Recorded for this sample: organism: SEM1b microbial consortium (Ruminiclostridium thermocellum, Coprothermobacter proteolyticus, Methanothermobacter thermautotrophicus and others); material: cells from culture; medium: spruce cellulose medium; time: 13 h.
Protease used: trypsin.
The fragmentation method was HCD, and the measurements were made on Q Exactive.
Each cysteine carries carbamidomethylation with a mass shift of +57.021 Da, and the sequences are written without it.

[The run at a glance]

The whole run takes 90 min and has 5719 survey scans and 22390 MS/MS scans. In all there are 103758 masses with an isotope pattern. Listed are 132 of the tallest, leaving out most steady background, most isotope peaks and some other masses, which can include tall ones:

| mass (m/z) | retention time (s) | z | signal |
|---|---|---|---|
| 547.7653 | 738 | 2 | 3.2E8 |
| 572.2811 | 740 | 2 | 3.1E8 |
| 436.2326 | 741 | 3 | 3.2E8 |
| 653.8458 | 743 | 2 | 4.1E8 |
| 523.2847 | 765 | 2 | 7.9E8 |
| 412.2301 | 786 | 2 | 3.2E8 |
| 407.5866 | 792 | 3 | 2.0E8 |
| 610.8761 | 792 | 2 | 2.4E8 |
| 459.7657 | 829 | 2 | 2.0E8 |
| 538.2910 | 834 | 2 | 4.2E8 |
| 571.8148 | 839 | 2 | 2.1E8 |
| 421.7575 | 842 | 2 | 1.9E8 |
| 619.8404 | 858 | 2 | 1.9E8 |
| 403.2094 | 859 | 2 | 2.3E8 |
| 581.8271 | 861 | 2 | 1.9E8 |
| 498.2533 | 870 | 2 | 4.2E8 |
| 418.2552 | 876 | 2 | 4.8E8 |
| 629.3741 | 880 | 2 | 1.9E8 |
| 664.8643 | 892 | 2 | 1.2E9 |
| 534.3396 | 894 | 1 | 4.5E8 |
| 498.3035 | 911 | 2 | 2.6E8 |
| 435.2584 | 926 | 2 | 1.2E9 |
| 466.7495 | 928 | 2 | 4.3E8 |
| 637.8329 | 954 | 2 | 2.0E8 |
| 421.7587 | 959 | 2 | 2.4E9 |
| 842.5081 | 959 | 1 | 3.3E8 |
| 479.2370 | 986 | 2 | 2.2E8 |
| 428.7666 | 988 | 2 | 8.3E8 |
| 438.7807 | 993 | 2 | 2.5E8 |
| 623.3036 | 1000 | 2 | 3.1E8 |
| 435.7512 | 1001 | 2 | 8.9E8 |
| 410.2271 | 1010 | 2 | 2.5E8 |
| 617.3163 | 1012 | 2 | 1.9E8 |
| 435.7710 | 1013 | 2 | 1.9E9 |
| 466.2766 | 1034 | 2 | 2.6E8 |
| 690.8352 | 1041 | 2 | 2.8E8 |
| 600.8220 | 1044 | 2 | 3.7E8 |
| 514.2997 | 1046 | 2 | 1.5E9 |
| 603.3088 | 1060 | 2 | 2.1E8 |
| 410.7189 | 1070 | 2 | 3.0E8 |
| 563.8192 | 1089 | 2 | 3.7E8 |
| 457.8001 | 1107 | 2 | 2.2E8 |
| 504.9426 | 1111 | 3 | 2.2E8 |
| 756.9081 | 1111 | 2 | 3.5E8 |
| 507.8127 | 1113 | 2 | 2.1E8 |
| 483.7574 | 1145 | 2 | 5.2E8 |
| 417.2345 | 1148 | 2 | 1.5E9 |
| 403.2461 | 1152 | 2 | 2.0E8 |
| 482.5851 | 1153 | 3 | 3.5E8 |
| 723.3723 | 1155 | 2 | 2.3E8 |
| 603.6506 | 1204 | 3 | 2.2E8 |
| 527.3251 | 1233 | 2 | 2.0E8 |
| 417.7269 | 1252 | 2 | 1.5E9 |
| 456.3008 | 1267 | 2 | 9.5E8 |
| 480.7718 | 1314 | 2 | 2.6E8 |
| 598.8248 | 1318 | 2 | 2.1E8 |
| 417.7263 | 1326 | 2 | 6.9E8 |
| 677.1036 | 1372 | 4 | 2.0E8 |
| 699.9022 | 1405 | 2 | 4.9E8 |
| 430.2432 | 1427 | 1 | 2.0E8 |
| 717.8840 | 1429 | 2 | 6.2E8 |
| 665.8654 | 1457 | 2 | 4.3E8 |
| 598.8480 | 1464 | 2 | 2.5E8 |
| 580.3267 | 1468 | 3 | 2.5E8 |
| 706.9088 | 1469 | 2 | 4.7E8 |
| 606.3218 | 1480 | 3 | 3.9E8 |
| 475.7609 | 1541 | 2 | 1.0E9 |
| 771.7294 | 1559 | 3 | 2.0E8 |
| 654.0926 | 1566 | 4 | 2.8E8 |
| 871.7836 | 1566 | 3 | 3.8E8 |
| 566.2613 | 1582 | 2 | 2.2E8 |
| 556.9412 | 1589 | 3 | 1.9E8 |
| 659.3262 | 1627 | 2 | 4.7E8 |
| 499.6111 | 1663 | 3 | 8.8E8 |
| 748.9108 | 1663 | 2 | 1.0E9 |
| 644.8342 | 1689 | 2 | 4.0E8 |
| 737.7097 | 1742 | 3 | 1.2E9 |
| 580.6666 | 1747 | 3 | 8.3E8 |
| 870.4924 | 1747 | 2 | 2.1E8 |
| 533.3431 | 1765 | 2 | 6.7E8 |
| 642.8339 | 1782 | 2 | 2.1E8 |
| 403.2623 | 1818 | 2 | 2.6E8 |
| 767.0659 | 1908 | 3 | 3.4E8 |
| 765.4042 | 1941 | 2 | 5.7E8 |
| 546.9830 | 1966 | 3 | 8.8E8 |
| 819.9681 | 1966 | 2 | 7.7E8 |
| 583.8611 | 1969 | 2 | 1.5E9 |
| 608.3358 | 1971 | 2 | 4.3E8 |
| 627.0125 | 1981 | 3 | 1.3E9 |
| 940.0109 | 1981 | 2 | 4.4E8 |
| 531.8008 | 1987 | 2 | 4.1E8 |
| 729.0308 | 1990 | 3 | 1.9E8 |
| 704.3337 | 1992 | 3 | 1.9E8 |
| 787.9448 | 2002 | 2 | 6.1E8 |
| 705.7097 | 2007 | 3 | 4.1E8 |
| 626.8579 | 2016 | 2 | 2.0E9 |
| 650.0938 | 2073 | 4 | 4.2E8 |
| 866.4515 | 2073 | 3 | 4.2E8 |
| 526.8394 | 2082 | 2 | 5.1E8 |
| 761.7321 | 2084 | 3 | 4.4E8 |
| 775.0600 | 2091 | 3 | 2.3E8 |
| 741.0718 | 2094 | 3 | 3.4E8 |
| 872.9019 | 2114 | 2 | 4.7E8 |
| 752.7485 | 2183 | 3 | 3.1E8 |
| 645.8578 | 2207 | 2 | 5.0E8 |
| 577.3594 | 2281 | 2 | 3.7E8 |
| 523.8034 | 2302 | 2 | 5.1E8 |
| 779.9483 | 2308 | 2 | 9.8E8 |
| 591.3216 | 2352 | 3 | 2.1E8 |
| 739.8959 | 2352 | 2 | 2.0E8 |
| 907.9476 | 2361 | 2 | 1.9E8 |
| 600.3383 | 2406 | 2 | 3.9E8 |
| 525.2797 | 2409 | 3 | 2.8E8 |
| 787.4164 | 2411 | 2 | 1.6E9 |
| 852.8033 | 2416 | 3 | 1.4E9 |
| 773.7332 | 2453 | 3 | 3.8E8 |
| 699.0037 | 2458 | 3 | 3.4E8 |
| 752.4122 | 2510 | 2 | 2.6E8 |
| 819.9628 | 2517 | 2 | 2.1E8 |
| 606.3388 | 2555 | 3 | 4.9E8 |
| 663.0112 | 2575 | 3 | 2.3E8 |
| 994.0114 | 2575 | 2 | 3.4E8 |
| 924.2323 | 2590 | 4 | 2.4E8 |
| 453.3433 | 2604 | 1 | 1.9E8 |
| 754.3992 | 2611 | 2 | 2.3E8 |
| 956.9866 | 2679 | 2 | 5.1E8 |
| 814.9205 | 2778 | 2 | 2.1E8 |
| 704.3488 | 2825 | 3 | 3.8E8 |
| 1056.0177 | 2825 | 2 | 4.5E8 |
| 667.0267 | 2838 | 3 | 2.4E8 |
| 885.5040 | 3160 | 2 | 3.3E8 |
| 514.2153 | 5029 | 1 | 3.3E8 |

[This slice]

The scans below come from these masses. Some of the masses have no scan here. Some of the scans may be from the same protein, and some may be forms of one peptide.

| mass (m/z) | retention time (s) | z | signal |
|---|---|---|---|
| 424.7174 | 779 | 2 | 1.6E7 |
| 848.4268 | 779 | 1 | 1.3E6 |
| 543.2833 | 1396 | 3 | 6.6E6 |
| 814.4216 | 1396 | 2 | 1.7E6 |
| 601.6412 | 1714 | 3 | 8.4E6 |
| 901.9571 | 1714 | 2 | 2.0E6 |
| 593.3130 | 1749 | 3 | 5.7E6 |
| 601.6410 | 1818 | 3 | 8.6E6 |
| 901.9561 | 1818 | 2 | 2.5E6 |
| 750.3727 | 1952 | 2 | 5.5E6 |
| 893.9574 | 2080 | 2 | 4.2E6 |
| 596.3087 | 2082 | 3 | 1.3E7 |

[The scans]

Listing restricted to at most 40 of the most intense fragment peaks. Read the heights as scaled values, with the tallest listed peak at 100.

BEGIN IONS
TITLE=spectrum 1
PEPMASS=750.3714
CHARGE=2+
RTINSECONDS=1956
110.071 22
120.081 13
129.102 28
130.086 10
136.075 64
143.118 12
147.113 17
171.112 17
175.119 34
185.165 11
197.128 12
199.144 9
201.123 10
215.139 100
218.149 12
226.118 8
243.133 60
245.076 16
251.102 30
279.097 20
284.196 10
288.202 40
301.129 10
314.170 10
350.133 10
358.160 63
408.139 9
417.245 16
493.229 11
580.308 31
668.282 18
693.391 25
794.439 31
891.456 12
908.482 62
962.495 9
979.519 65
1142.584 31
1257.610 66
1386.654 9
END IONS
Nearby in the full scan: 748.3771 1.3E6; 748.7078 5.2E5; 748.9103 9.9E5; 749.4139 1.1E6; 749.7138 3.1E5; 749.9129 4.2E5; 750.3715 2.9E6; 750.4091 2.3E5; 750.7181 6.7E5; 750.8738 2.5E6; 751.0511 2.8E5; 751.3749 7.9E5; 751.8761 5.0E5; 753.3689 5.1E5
Peaks accounted for:
136.075 → Y immonium
175.119 → y1+
215.139 → a2+
243.133 → b2+
245.076 → int. ED
251.102 → int. DY-CO
279.097 → int. DY
288.202 → y2+
350.133 → int. DYA
358.160 → b3+
408.139 → int. EDY
417.245 → y3+
580.308 → y4+
693.391 → y5+
794.439 → y6+
891.456 → y7-NH3+
908.482 → y7+
962.495 → y8-NH3+
979.519 → y8+
1142.584 → y9+
1257.610 → y10+
1386.654 → y11+
Rank 1: LEDYANTLYELR [0.99]
From: Phosphate acetyltransferase (pta, O52593, Acetivibrio thermocellus)

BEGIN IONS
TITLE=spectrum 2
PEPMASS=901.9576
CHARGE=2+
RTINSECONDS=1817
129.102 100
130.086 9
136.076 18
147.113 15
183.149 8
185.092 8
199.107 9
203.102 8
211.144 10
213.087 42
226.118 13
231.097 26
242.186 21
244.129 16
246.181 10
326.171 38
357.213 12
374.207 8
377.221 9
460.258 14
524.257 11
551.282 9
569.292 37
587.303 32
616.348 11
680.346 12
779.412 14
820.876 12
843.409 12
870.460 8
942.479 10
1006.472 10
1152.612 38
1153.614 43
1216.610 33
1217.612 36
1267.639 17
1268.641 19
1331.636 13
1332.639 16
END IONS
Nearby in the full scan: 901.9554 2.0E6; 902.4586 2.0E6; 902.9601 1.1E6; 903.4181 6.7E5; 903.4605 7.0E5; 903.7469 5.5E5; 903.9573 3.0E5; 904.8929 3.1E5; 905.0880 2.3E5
Peaks accounted for:
129.102 → y1-H2O+
130.086 → y1-NH3+
136.076 → Y immonium
147.113 → y1+
183.149 → int. PL-CO
203.102 → a2+
211.144 → int. PL
213.087 → b2-H2O+
231.097 → b2+
242.186 → int. IK
244.129 → int. KD
246.181 → y2+
326.171 → b3-H2O+
357.213 → int. IKD
374.207 → int. PLY
377.221 → y3+
460.258 → y4-CH4SO+
524.257 → y4+
569.292 → b5-H2O+
587.303 → b5+
616.348 → y6-CH4SO+
680.346 → y6+
779.412 → y7-CH4SO+
843.409 → y7+
942.479 → y8-CH4SO+
1006.472 → y8+
1152.612 → y10-CH4SO+
1153.614 → y10-CH4SO+ M+1
1216.610 → y10+
1217.612 → y10+ M+1
1267.639 → y11-CH4SO+
1268.641 → y11-CH4SO+ M+1
1331.636 → y11+
1332.639 → y11+ M+1
Rank 1: ETIKDPLYYGVM[Oxidation]MVK [0.95]
From: Phosphate acetyltransferase (pta, O52593, Acetivibrio thermocellus)

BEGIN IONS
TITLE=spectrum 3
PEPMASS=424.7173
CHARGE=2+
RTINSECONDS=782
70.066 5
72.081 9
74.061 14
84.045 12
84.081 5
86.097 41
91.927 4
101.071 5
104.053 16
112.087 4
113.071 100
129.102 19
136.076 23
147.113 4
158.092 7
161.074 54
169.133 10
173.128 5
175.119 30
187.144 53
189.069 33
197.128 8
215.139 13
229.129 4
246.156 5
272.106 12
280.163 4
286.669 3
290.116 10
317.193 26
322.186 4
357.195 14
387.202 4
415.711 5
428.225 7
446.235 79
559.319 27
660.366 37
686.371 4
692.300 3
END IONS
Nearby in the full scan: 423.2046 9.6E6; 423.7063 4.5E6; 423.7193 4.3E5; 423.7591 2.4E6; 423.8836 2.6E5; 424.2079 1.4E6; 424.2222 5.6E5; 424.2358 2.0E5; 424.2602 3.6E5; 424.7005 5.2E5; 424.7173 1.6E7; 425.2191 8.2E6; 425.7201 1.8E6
Peaks accounted for:
74.061 → T immonium
84.045 → E-H2O immonium
86.097 → L/I immonium
104.053 → M immonium
112.087 → R-NH3 immonium
158.092 → y1-NH3+
161.074 → a2+
175.119 → y1+
187.144 → int. TI-CO
189.069 → b2+
197.128 → int. TI-H2O
215.139 → int. TI
229.129 → y2-NH3+
246.156 → y2+
272.106 → b3-H2O+
280.163 → y5++
290.116 → b3+
317.193 → y3+
387.202 → y7-H2O++
415.711 → precursor-H2O++
428.225 → y4-H2O+
446.235 → y4+
559.319 → y5+
660.366 → y6+
Rank 1: GMTIEAAR [0.99]
From: Phosphate acetyltransferase (pta, O52593, Acetivibrio thermocellus)

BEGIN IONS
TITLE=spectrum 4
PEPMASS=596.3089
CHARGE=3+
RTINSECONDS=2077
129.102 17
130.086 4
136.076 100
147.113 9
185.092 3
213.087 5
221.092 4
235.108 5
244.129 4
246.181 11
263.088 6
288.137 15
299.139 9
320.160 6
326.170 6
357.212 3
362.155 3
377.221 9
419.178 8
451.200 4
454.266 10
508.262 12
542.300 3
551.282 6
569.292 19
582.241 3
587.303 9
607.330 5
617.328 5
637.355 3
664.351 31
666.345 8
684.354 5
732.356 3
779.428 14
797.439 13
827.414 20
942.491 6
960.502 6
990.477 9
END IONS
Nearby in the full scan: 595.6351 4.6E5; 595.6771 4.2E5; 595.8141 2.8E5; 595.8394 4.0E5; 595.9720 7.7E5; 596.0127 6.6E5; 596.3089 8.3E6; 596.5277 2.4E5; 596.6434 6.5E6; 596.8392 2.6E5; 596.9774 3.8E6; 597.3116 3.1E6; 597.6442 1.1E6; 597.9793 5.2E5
Compared with scan 2, the neutral mass is about 16.00 Da lighter. The peaks in common include that scan's b5+, y1+, y2+ and y3+. Shifted by that mass: scan 2's y4+ to 508.262, y6+ to 664.351, y7+ to 827.414, y8+ to 990.477.
Peaks accounted for:
129.102 → y1-H2O+
130.086 → y1-NH3+
136.076 → Y immonium
147.113 → y1+
213.087 → b2-H2O+
221.092 → int. YG
244.129 → int. KD
246.181 → y2+
263.088 → int. MM
288.137 → int. GVM
320.160 → int. YGV
326.170 → b3-H2O+
357.212 → int. IKD
362.155 → int. VMM
377.221 → y3+
419.178 → int. GVMM
451.200 → int. YGVM
454.266 → b4-H2O+
508.262 → y4+
569.292 → b5-H2O+
587.303 → b5+
607.330 → y5+
664.351 → y6+
666.345 → b6-H2O+
684.354 → b6+
779.428 → b7-H2O+
797.439 → b7+
827.414 → y7+
942.491 → b8-H2O+
960.502 → b8+
990.477 → y8+
Rank 1: ETIKDPLYYGVMMVK [0.99]
From: Phosphate acetyltransferase (pta, O52593, Acetivibrio thermocellus)

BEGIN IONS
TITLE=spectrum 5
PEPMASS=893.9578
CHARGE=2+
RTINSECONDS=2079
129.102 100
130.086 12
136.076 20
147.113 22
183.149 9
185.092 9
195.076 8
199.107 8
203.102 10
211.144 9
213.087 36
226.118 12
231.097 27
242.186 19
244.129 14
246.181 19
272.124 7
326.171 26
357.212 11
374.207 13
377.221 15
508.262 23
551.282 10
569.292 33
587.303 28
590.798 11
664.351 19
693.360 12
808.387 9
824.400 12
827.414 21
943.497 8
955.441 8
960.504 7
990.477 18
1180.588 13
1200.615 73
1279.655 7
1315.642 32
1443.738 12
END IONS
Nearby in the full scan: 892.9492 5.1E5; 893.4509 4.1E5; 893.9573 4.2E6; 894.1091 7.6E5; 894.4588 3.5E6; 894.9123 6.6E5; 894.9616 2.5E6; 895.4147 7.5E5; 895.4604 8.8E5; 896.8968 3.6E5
The same neutral mass as scan 4, at another charge and at about the same time. Shared peaks include scan 4's b8+, y1+, y2+, y3+, y4+, y6+, y7+ and y8+.
Peaks accounted for:
129.102 → y1-H2O+
130.086 → y1-NH3+
136.076 → Y immonium
147.113 → y1+
183.149 → int. PL-CO
203.102 → a2+
211.144 → int. PL
213.087 → b2-H2O+
231.097 → b2+
242.186 → int. IK
244.129 → int. KD
246.181 → y2+
326.171 → b3-H2O+
357.212 → int. IKD
374.207 → int. PLY
377.221 → y3+
508.262 → y4+
569.292 → b5-H2O+
587.303 → b5+
590.798 → b10++
664.351 → y6+
693.360 → int. PLYYGV
827.414 → y7+
960.504 → b8+
990.477 → y8+
1180.588 → b10+
1200.615 → y10+
1279.655 → b11+
1315.642 → y11+
1443.738 → y12+
Rank 1: ETIKDPLYYGVMMVK [0.99]
From: Phosphate acetyltransferase (pta, O52593, Acetivibrio thermocellus)

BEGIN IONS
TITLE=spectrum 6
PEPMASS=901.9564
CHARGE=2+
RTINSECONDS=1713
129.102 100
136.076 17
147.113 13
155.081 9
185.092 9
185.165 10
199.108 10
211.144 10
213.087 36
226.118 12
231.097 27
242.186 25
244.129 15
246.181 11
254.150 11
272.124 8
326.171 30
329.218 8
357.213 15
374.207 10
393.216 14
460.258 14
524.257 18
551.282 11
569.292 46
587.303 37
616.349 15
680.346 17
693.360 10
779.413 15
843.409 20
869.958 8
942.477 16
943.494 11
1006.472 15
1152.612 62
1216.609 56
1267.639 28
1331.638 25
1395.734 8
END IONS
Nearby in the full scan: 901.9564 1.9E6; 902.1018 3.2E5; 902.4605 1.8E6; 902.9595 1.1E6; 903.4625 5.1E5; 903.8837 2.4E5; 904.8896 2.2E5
The same precursor as scan 2, but 2 min earlier. A modification may sit on another residue here, which would move the fragments between the two sites. Recurring here: scan 2's y1+, y2+, y4+, y6+, y7+, y8+, y10+ and y11+.
Peaks accounted for:
129.102 → y1-H2O+
136.076 → Y immonium
147.113 → y1+
211.144 → int. PL
213.087 → b2-H2O+
231.097 → b2+
242.186 → int. IK
244.129 → int. KD
246.181 → y2+
326.171 → b3-H2O+
329.218 → y3-CH4SO+
357.213 → int. IKD
374.207 → int. PLY
393.216 → y3+
460.258 → y4-CH4SO+
524.257 → y4+
569.292 → b5-H2O+
587.303 → b5+
616.349 → y6-CH4SO+
680.346 → y6+
693.360 → int. PLYYGV
779.413 → y7-CH4SO+
843.409 → y7+
869.958 → precursor-CH4SO++
942.477 → y8-CH4SO+
1006.472 → y8+
1152.612 → y10-CH4SO+
1216.609 → y10+
1267.639 → y11-CH4SO+
1331.638 → y11+
1395.734 → y12-CH4SO+
Rank 1: ETIKDPLYYGVMM[Oxidation]VK [0.95]
From: Phosphate acetyltransferase (pta, O52593, Acetivibrio thermocellus)

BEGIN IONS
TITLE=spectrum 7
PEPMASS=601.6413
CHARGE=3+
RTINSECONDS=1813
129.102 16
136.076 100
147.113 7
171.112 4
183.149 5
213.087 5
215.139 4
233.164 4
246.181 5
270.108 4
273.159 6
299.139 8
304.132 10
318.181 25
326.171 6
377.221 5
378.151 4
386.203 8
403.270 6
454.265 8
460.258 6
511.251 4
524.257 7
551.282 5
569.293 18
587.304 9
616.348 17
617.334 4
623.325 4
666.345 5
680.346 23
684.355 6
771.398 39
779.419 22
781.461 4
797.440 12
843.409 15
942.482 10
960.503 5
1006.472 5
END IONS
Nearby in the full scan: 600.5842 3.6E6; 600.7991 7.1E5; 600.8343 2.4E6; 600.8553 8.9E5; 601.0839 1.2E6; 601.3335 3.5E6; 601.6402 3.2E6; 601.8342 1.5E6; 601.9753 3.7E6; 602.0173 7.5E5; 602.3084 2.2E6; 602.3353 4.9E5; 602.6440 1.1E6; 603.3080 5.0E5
Same neutral mass as scan 2, at another charge and at about the same time. The peaks in common include that scan's b5+, y1+, y2+, y3+, y4+, y6+, y7+ and y8+.
Peaks accounted for:
129.102 → y1-H2O+
136.076 → Y immonium
147.113 → y1+
213.087 → b2-H2O+
215.139 → int. TI
246.181 → y2+
304.132 → int. GVM[Oxidation]
326.171 → b3-H2O+
377.221 → y3+
378.151 → int. VM[Oxidation]M
454.265 → b4-H2O+
460.258 → y4-CH4SO+
524.257 → y4+
569.293 → b5-H2O+
587.304 → b5+
616.348 → y6-CH4SO+
623.325 → y5+
666.345 → b6-H2O+
680.346 → y6+
684.355 → b6+
797.440 → b7+
843.409 → y7+
960.503 → b8+
1006.472 → y8+
Rank 1: ETIKDPLYYGVM[Oxidation]MVK [0.85]; else ETIKDPLYYGVMM[Oxidation]VK [0.10]
Localization is not certain.
From: Phosphate acetyltransferase (pta, O52593, Acetivibrio thermocellus)

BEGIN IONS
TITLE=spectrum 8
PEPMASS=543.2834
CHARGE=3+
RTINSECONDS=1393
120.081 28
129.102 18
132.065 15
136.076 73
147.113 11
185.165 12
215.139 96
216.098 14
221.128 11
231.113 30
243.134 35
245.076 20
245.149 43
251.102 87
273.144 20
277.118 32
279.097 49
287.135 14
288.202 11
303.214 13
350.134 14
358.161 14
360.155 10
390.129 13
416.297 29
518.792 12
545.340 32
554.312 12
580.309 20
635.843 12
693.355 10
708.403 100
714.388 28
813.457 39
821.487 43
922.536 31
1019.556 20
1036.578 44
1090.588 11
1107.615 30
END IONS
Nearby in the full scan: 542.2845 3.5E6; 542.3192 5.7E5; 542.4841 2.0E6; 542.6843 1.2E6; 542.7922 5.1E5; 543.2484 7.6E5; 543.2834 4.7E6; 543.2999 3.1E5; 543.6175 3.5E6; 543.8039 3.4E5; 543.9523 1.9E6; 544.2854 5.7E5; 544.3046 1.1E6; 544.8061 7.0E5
Against scan 1, the neutral mass is about 128.10 Da heavier. Shared peaks include scan 1's b2+ and b3+. Moved by the same mass: that scan's y1+ to 303.214 (y2+ here), y2+ to 416.297 (y3+ here), y3+ to 545.340 (y4+ here), y4+ to 708.403 (y5+ here), y5+ to 821.487 (y6+ here).
Peaks accounted for:
129.102 → y1-H2O+
136.076 → Y immonium
147.113 → y1+
215.139 → a2+
216.098 → int. NT
243.134 → b2+
245.076 → int. ED
251.102 → int. DY-CO
279.097 → int. DY
287.135 → int. ANT
303.214 → y2+
350.134 → int. DYA
358.161 → b3+
416.297 → y3+
518.792 → y8++
545.340 → y4+
554.312 → y9++
635.843 → y10++
693.355 → y11++
708.403 → y5+
821.487 → y6+
922.536 → y7+
1019.556 → y8-NH3+
1036.578 → y8+
1090.588 → y9-NH3+
1107.615 → y9+
Rank 1: LEDYANTLYELRK [0.99]
From: Phosphate acetyltransferase (pta, O52593, Acetivibrio thermocellus)

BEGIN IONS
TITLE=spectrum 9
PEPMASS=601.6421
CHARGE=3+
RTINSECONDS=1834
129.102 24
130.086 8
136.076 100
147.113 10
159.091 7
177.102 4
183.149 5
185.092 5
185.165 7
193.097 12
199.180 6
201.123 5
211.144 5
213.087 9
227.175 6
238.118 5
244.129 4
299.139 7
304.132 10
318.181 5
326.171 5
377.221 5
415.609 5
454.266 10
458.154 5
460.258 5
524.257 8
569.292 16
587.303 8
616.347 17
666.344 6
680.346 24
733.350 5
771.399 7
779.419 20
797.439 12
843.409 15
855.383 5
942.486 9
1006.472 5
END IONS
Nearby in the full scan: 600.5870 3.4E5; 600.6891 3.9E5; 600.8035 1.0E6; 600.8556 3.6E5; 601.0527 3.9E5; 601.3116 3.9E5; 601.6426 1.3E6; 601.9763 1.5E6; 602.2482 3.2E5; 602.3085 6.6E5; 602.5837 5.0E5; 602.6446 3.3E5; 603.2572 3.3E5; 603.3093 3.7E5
Same precursor as scan 7 and at about the same time. Recurring here: scan 7's b5+, b7+, y1+, y3+, y4+, y6+, y7+ and y8+.
Peaks accounted for:
129.102 → y1-H2O+
130.086 → y1-NH3+
136.076 → Y immonium
147.113 → y1+
183.149 → int. PL-CO
211.144 → int. PL
213.087 → b2-H2O+
244.129 → int. KD
304.132 → int. GVM[Oxidation]
326.171 → b3-H2O+
377.221 → y3+
454.266 → b4-H2O+
460.258 → y4-CH4SO+
524.257 → y4+
569.292 → b5-H2O+
587.303 → b5+
616.347 → y6-CH4SO+
666.344 → b6-H2O+
680.346 → y6+
797.439 → b7+
843.409 → y7+
942.486 → b8-H2O+
1006.472 → y8+
Rank 1: ETIKDPLYYGVM[Oxidation]MVK [0.95]; else ETIKDPLYYGVMM[Oxidation]VK [0.05]
Localization is not certain.
From: Phosphate acetyltransferase (pta, O52593, Acetivibrio thermocellus)

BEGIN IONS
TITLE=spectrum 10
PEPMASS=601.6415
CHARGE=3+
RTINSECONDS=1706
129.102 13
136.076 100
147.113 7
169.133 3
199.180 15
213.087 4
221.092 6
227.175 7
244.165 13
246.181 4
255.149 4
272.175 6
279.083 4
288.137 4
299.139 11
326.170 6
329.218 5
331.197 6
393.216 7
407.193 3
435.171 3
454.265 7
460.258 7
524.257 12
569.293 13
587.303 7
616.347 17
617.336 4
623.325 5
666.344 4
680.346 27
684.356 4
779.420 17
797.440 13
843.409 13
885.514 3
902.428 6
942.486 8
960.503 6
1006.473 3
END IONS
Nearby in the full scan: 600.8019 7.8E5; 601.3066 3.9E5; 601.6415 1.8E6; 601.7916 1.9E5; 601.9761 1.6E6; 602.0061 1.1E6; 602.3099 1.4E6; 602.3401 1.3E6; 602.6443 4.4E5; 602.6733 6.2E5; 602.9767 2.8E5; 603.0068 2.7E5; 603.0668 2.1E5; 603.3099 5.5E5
Same precursor as scan 7, but 2 min earlier. A modification may sit on another residue here, which would move the fragments between the two sites. Recurring here: that scan's b8+, y1+, y2+, y4+, y5+, y6+, y7+ and y8+.
Peaks accounted for:
129.102 → y1-H2O+
136.076 → Y immonium
147.113 → y1+
213.087 → b2-H2O+
221.092 → int. YG
246.181 → y2+
279.083 → int. MM[Oxidation]
288.137 → int. GVM
326.170 → b3-H2O+
329.218 → y3-CH4SO+
393.216 → y3+
435.171 → int. GVMM[Oxidation]
454.265 → b4-H2O+
460.258 → y4-CH4SO+
524.257 → y4+
569.293 → b5-H2O+
587.303 → b5+
616.347 → y6-CH4SO+
623.325 → y5+
666.344 → b6-H2O+
680.346 → y6+
684.356 → b6+
797.440 → b7+
843.409 → y7+
942.486 → b8-H2O+
960.503 → b8+
1006.473 → y8+
Rank 1: ETIKDPLYYGVMM[Oxidation]VK [0.95]
From: Phosphate acetyltransferase (pta, O52593, Acetivibrio thermocellus)

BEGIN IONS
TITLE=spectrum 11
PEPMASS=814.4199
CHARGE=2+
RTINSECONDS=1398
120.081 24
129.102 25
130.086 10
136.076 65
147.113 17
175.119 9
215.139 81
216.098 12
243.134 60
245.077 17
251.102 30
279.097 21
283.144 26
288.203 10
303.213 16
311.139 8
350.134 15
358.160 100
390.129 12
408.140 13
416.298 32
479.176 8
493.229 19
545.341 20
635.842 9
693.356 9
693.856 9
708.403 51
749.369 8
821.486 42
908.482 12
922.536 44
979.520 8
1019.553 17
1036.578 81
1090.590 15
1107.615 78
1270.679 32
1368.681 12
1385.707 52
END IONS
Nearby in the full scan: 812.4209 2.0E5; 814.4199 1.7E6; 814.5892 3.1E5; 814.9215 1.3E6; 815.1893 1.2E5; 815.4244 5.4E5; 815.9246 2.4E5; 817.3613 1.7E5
Same neutral mass as scan 8, at another charge and at about the same time. Recurring here: that scan's y4+, y5+, y6+, y7+, y8+, y9+, y10++ and y11++.
Peaks accounted for:
129.102 → y1-H2O+
130.086 → y1-NH3+
136.076 → Y immonium
147.113 → y1+
215.139 → a2+
216.098 → int. NT
243.134 → b2+
245.077 → int. ED
251.102 → int. DY-CO
279.097 → int. DY
303.213 → y2+
350.134 → int. DYA
358.160 → b3+
390.129 → int. EDY-H2O
408.140 → int. EDY
416.298 → y3+
479.176 → int. EDYA
545.341 → y4+
635.842 → y10++
693.356 → y11++
693.856 → y11++ M+1
708.403 → y5+
749.369 → y12-NH3++
821.486 → y6+
922.536 → y7+
1019.553 → y8-NH3+
1036.578 → y8+
1090.590 → y9-NH3+
1107.615 → y9+
1270.679 → y10+
1368.681 → y11-NH3+
1385.707 → y11+
Rank 1: LEDYANTLYELRK [0.99]
From: Phosphate acetyltransferase (pta, O52593, Acetivibrio thermocellus)

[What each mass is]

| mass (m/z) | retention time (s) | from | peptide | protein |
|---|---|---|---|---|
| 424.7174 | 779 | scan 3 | GMTIEAAR | pta |
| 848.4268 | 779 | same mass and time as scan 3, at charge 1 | GMTIEAAR | pta |
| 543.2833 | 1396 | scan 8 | LEDYANTLYELRK | pta |
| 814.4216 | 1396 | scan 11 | LEDYANTLYELRK | pta |
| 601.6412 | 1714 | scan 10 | ETIKDPLYYGVMM[Oxidation]VK | pta |
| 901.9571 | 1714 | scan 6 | ETIKDPLYYGVMM[Oxidation]VK | pta |
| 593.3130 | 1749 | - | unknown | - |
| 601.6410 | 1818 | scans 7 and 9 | ETIKDPLYYGVM[Oxidation]MVK (site uncertain) | pta |
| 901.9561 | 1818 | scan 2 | ETIKDPLYYGVM[Oxidation]MVK | pta |
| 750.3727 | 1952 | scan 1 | LEDYANTLYELR | pta |
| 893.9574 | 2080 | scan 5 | ETIKDPLYYGVMMVK | pta |
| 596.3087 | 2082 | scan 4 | ETIKDPLYYGVMMVK | pta |

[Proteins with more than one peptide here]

- Scans 1, 2, 3, 4, 5, 6, 7, 8, 9, 10 and 11: 4 peptides of Phosphate acetyltransferase (pta, O52593, Acetivibrio thermocellus). These scans cover residues 75-87 and 90-112 of its 332 residues.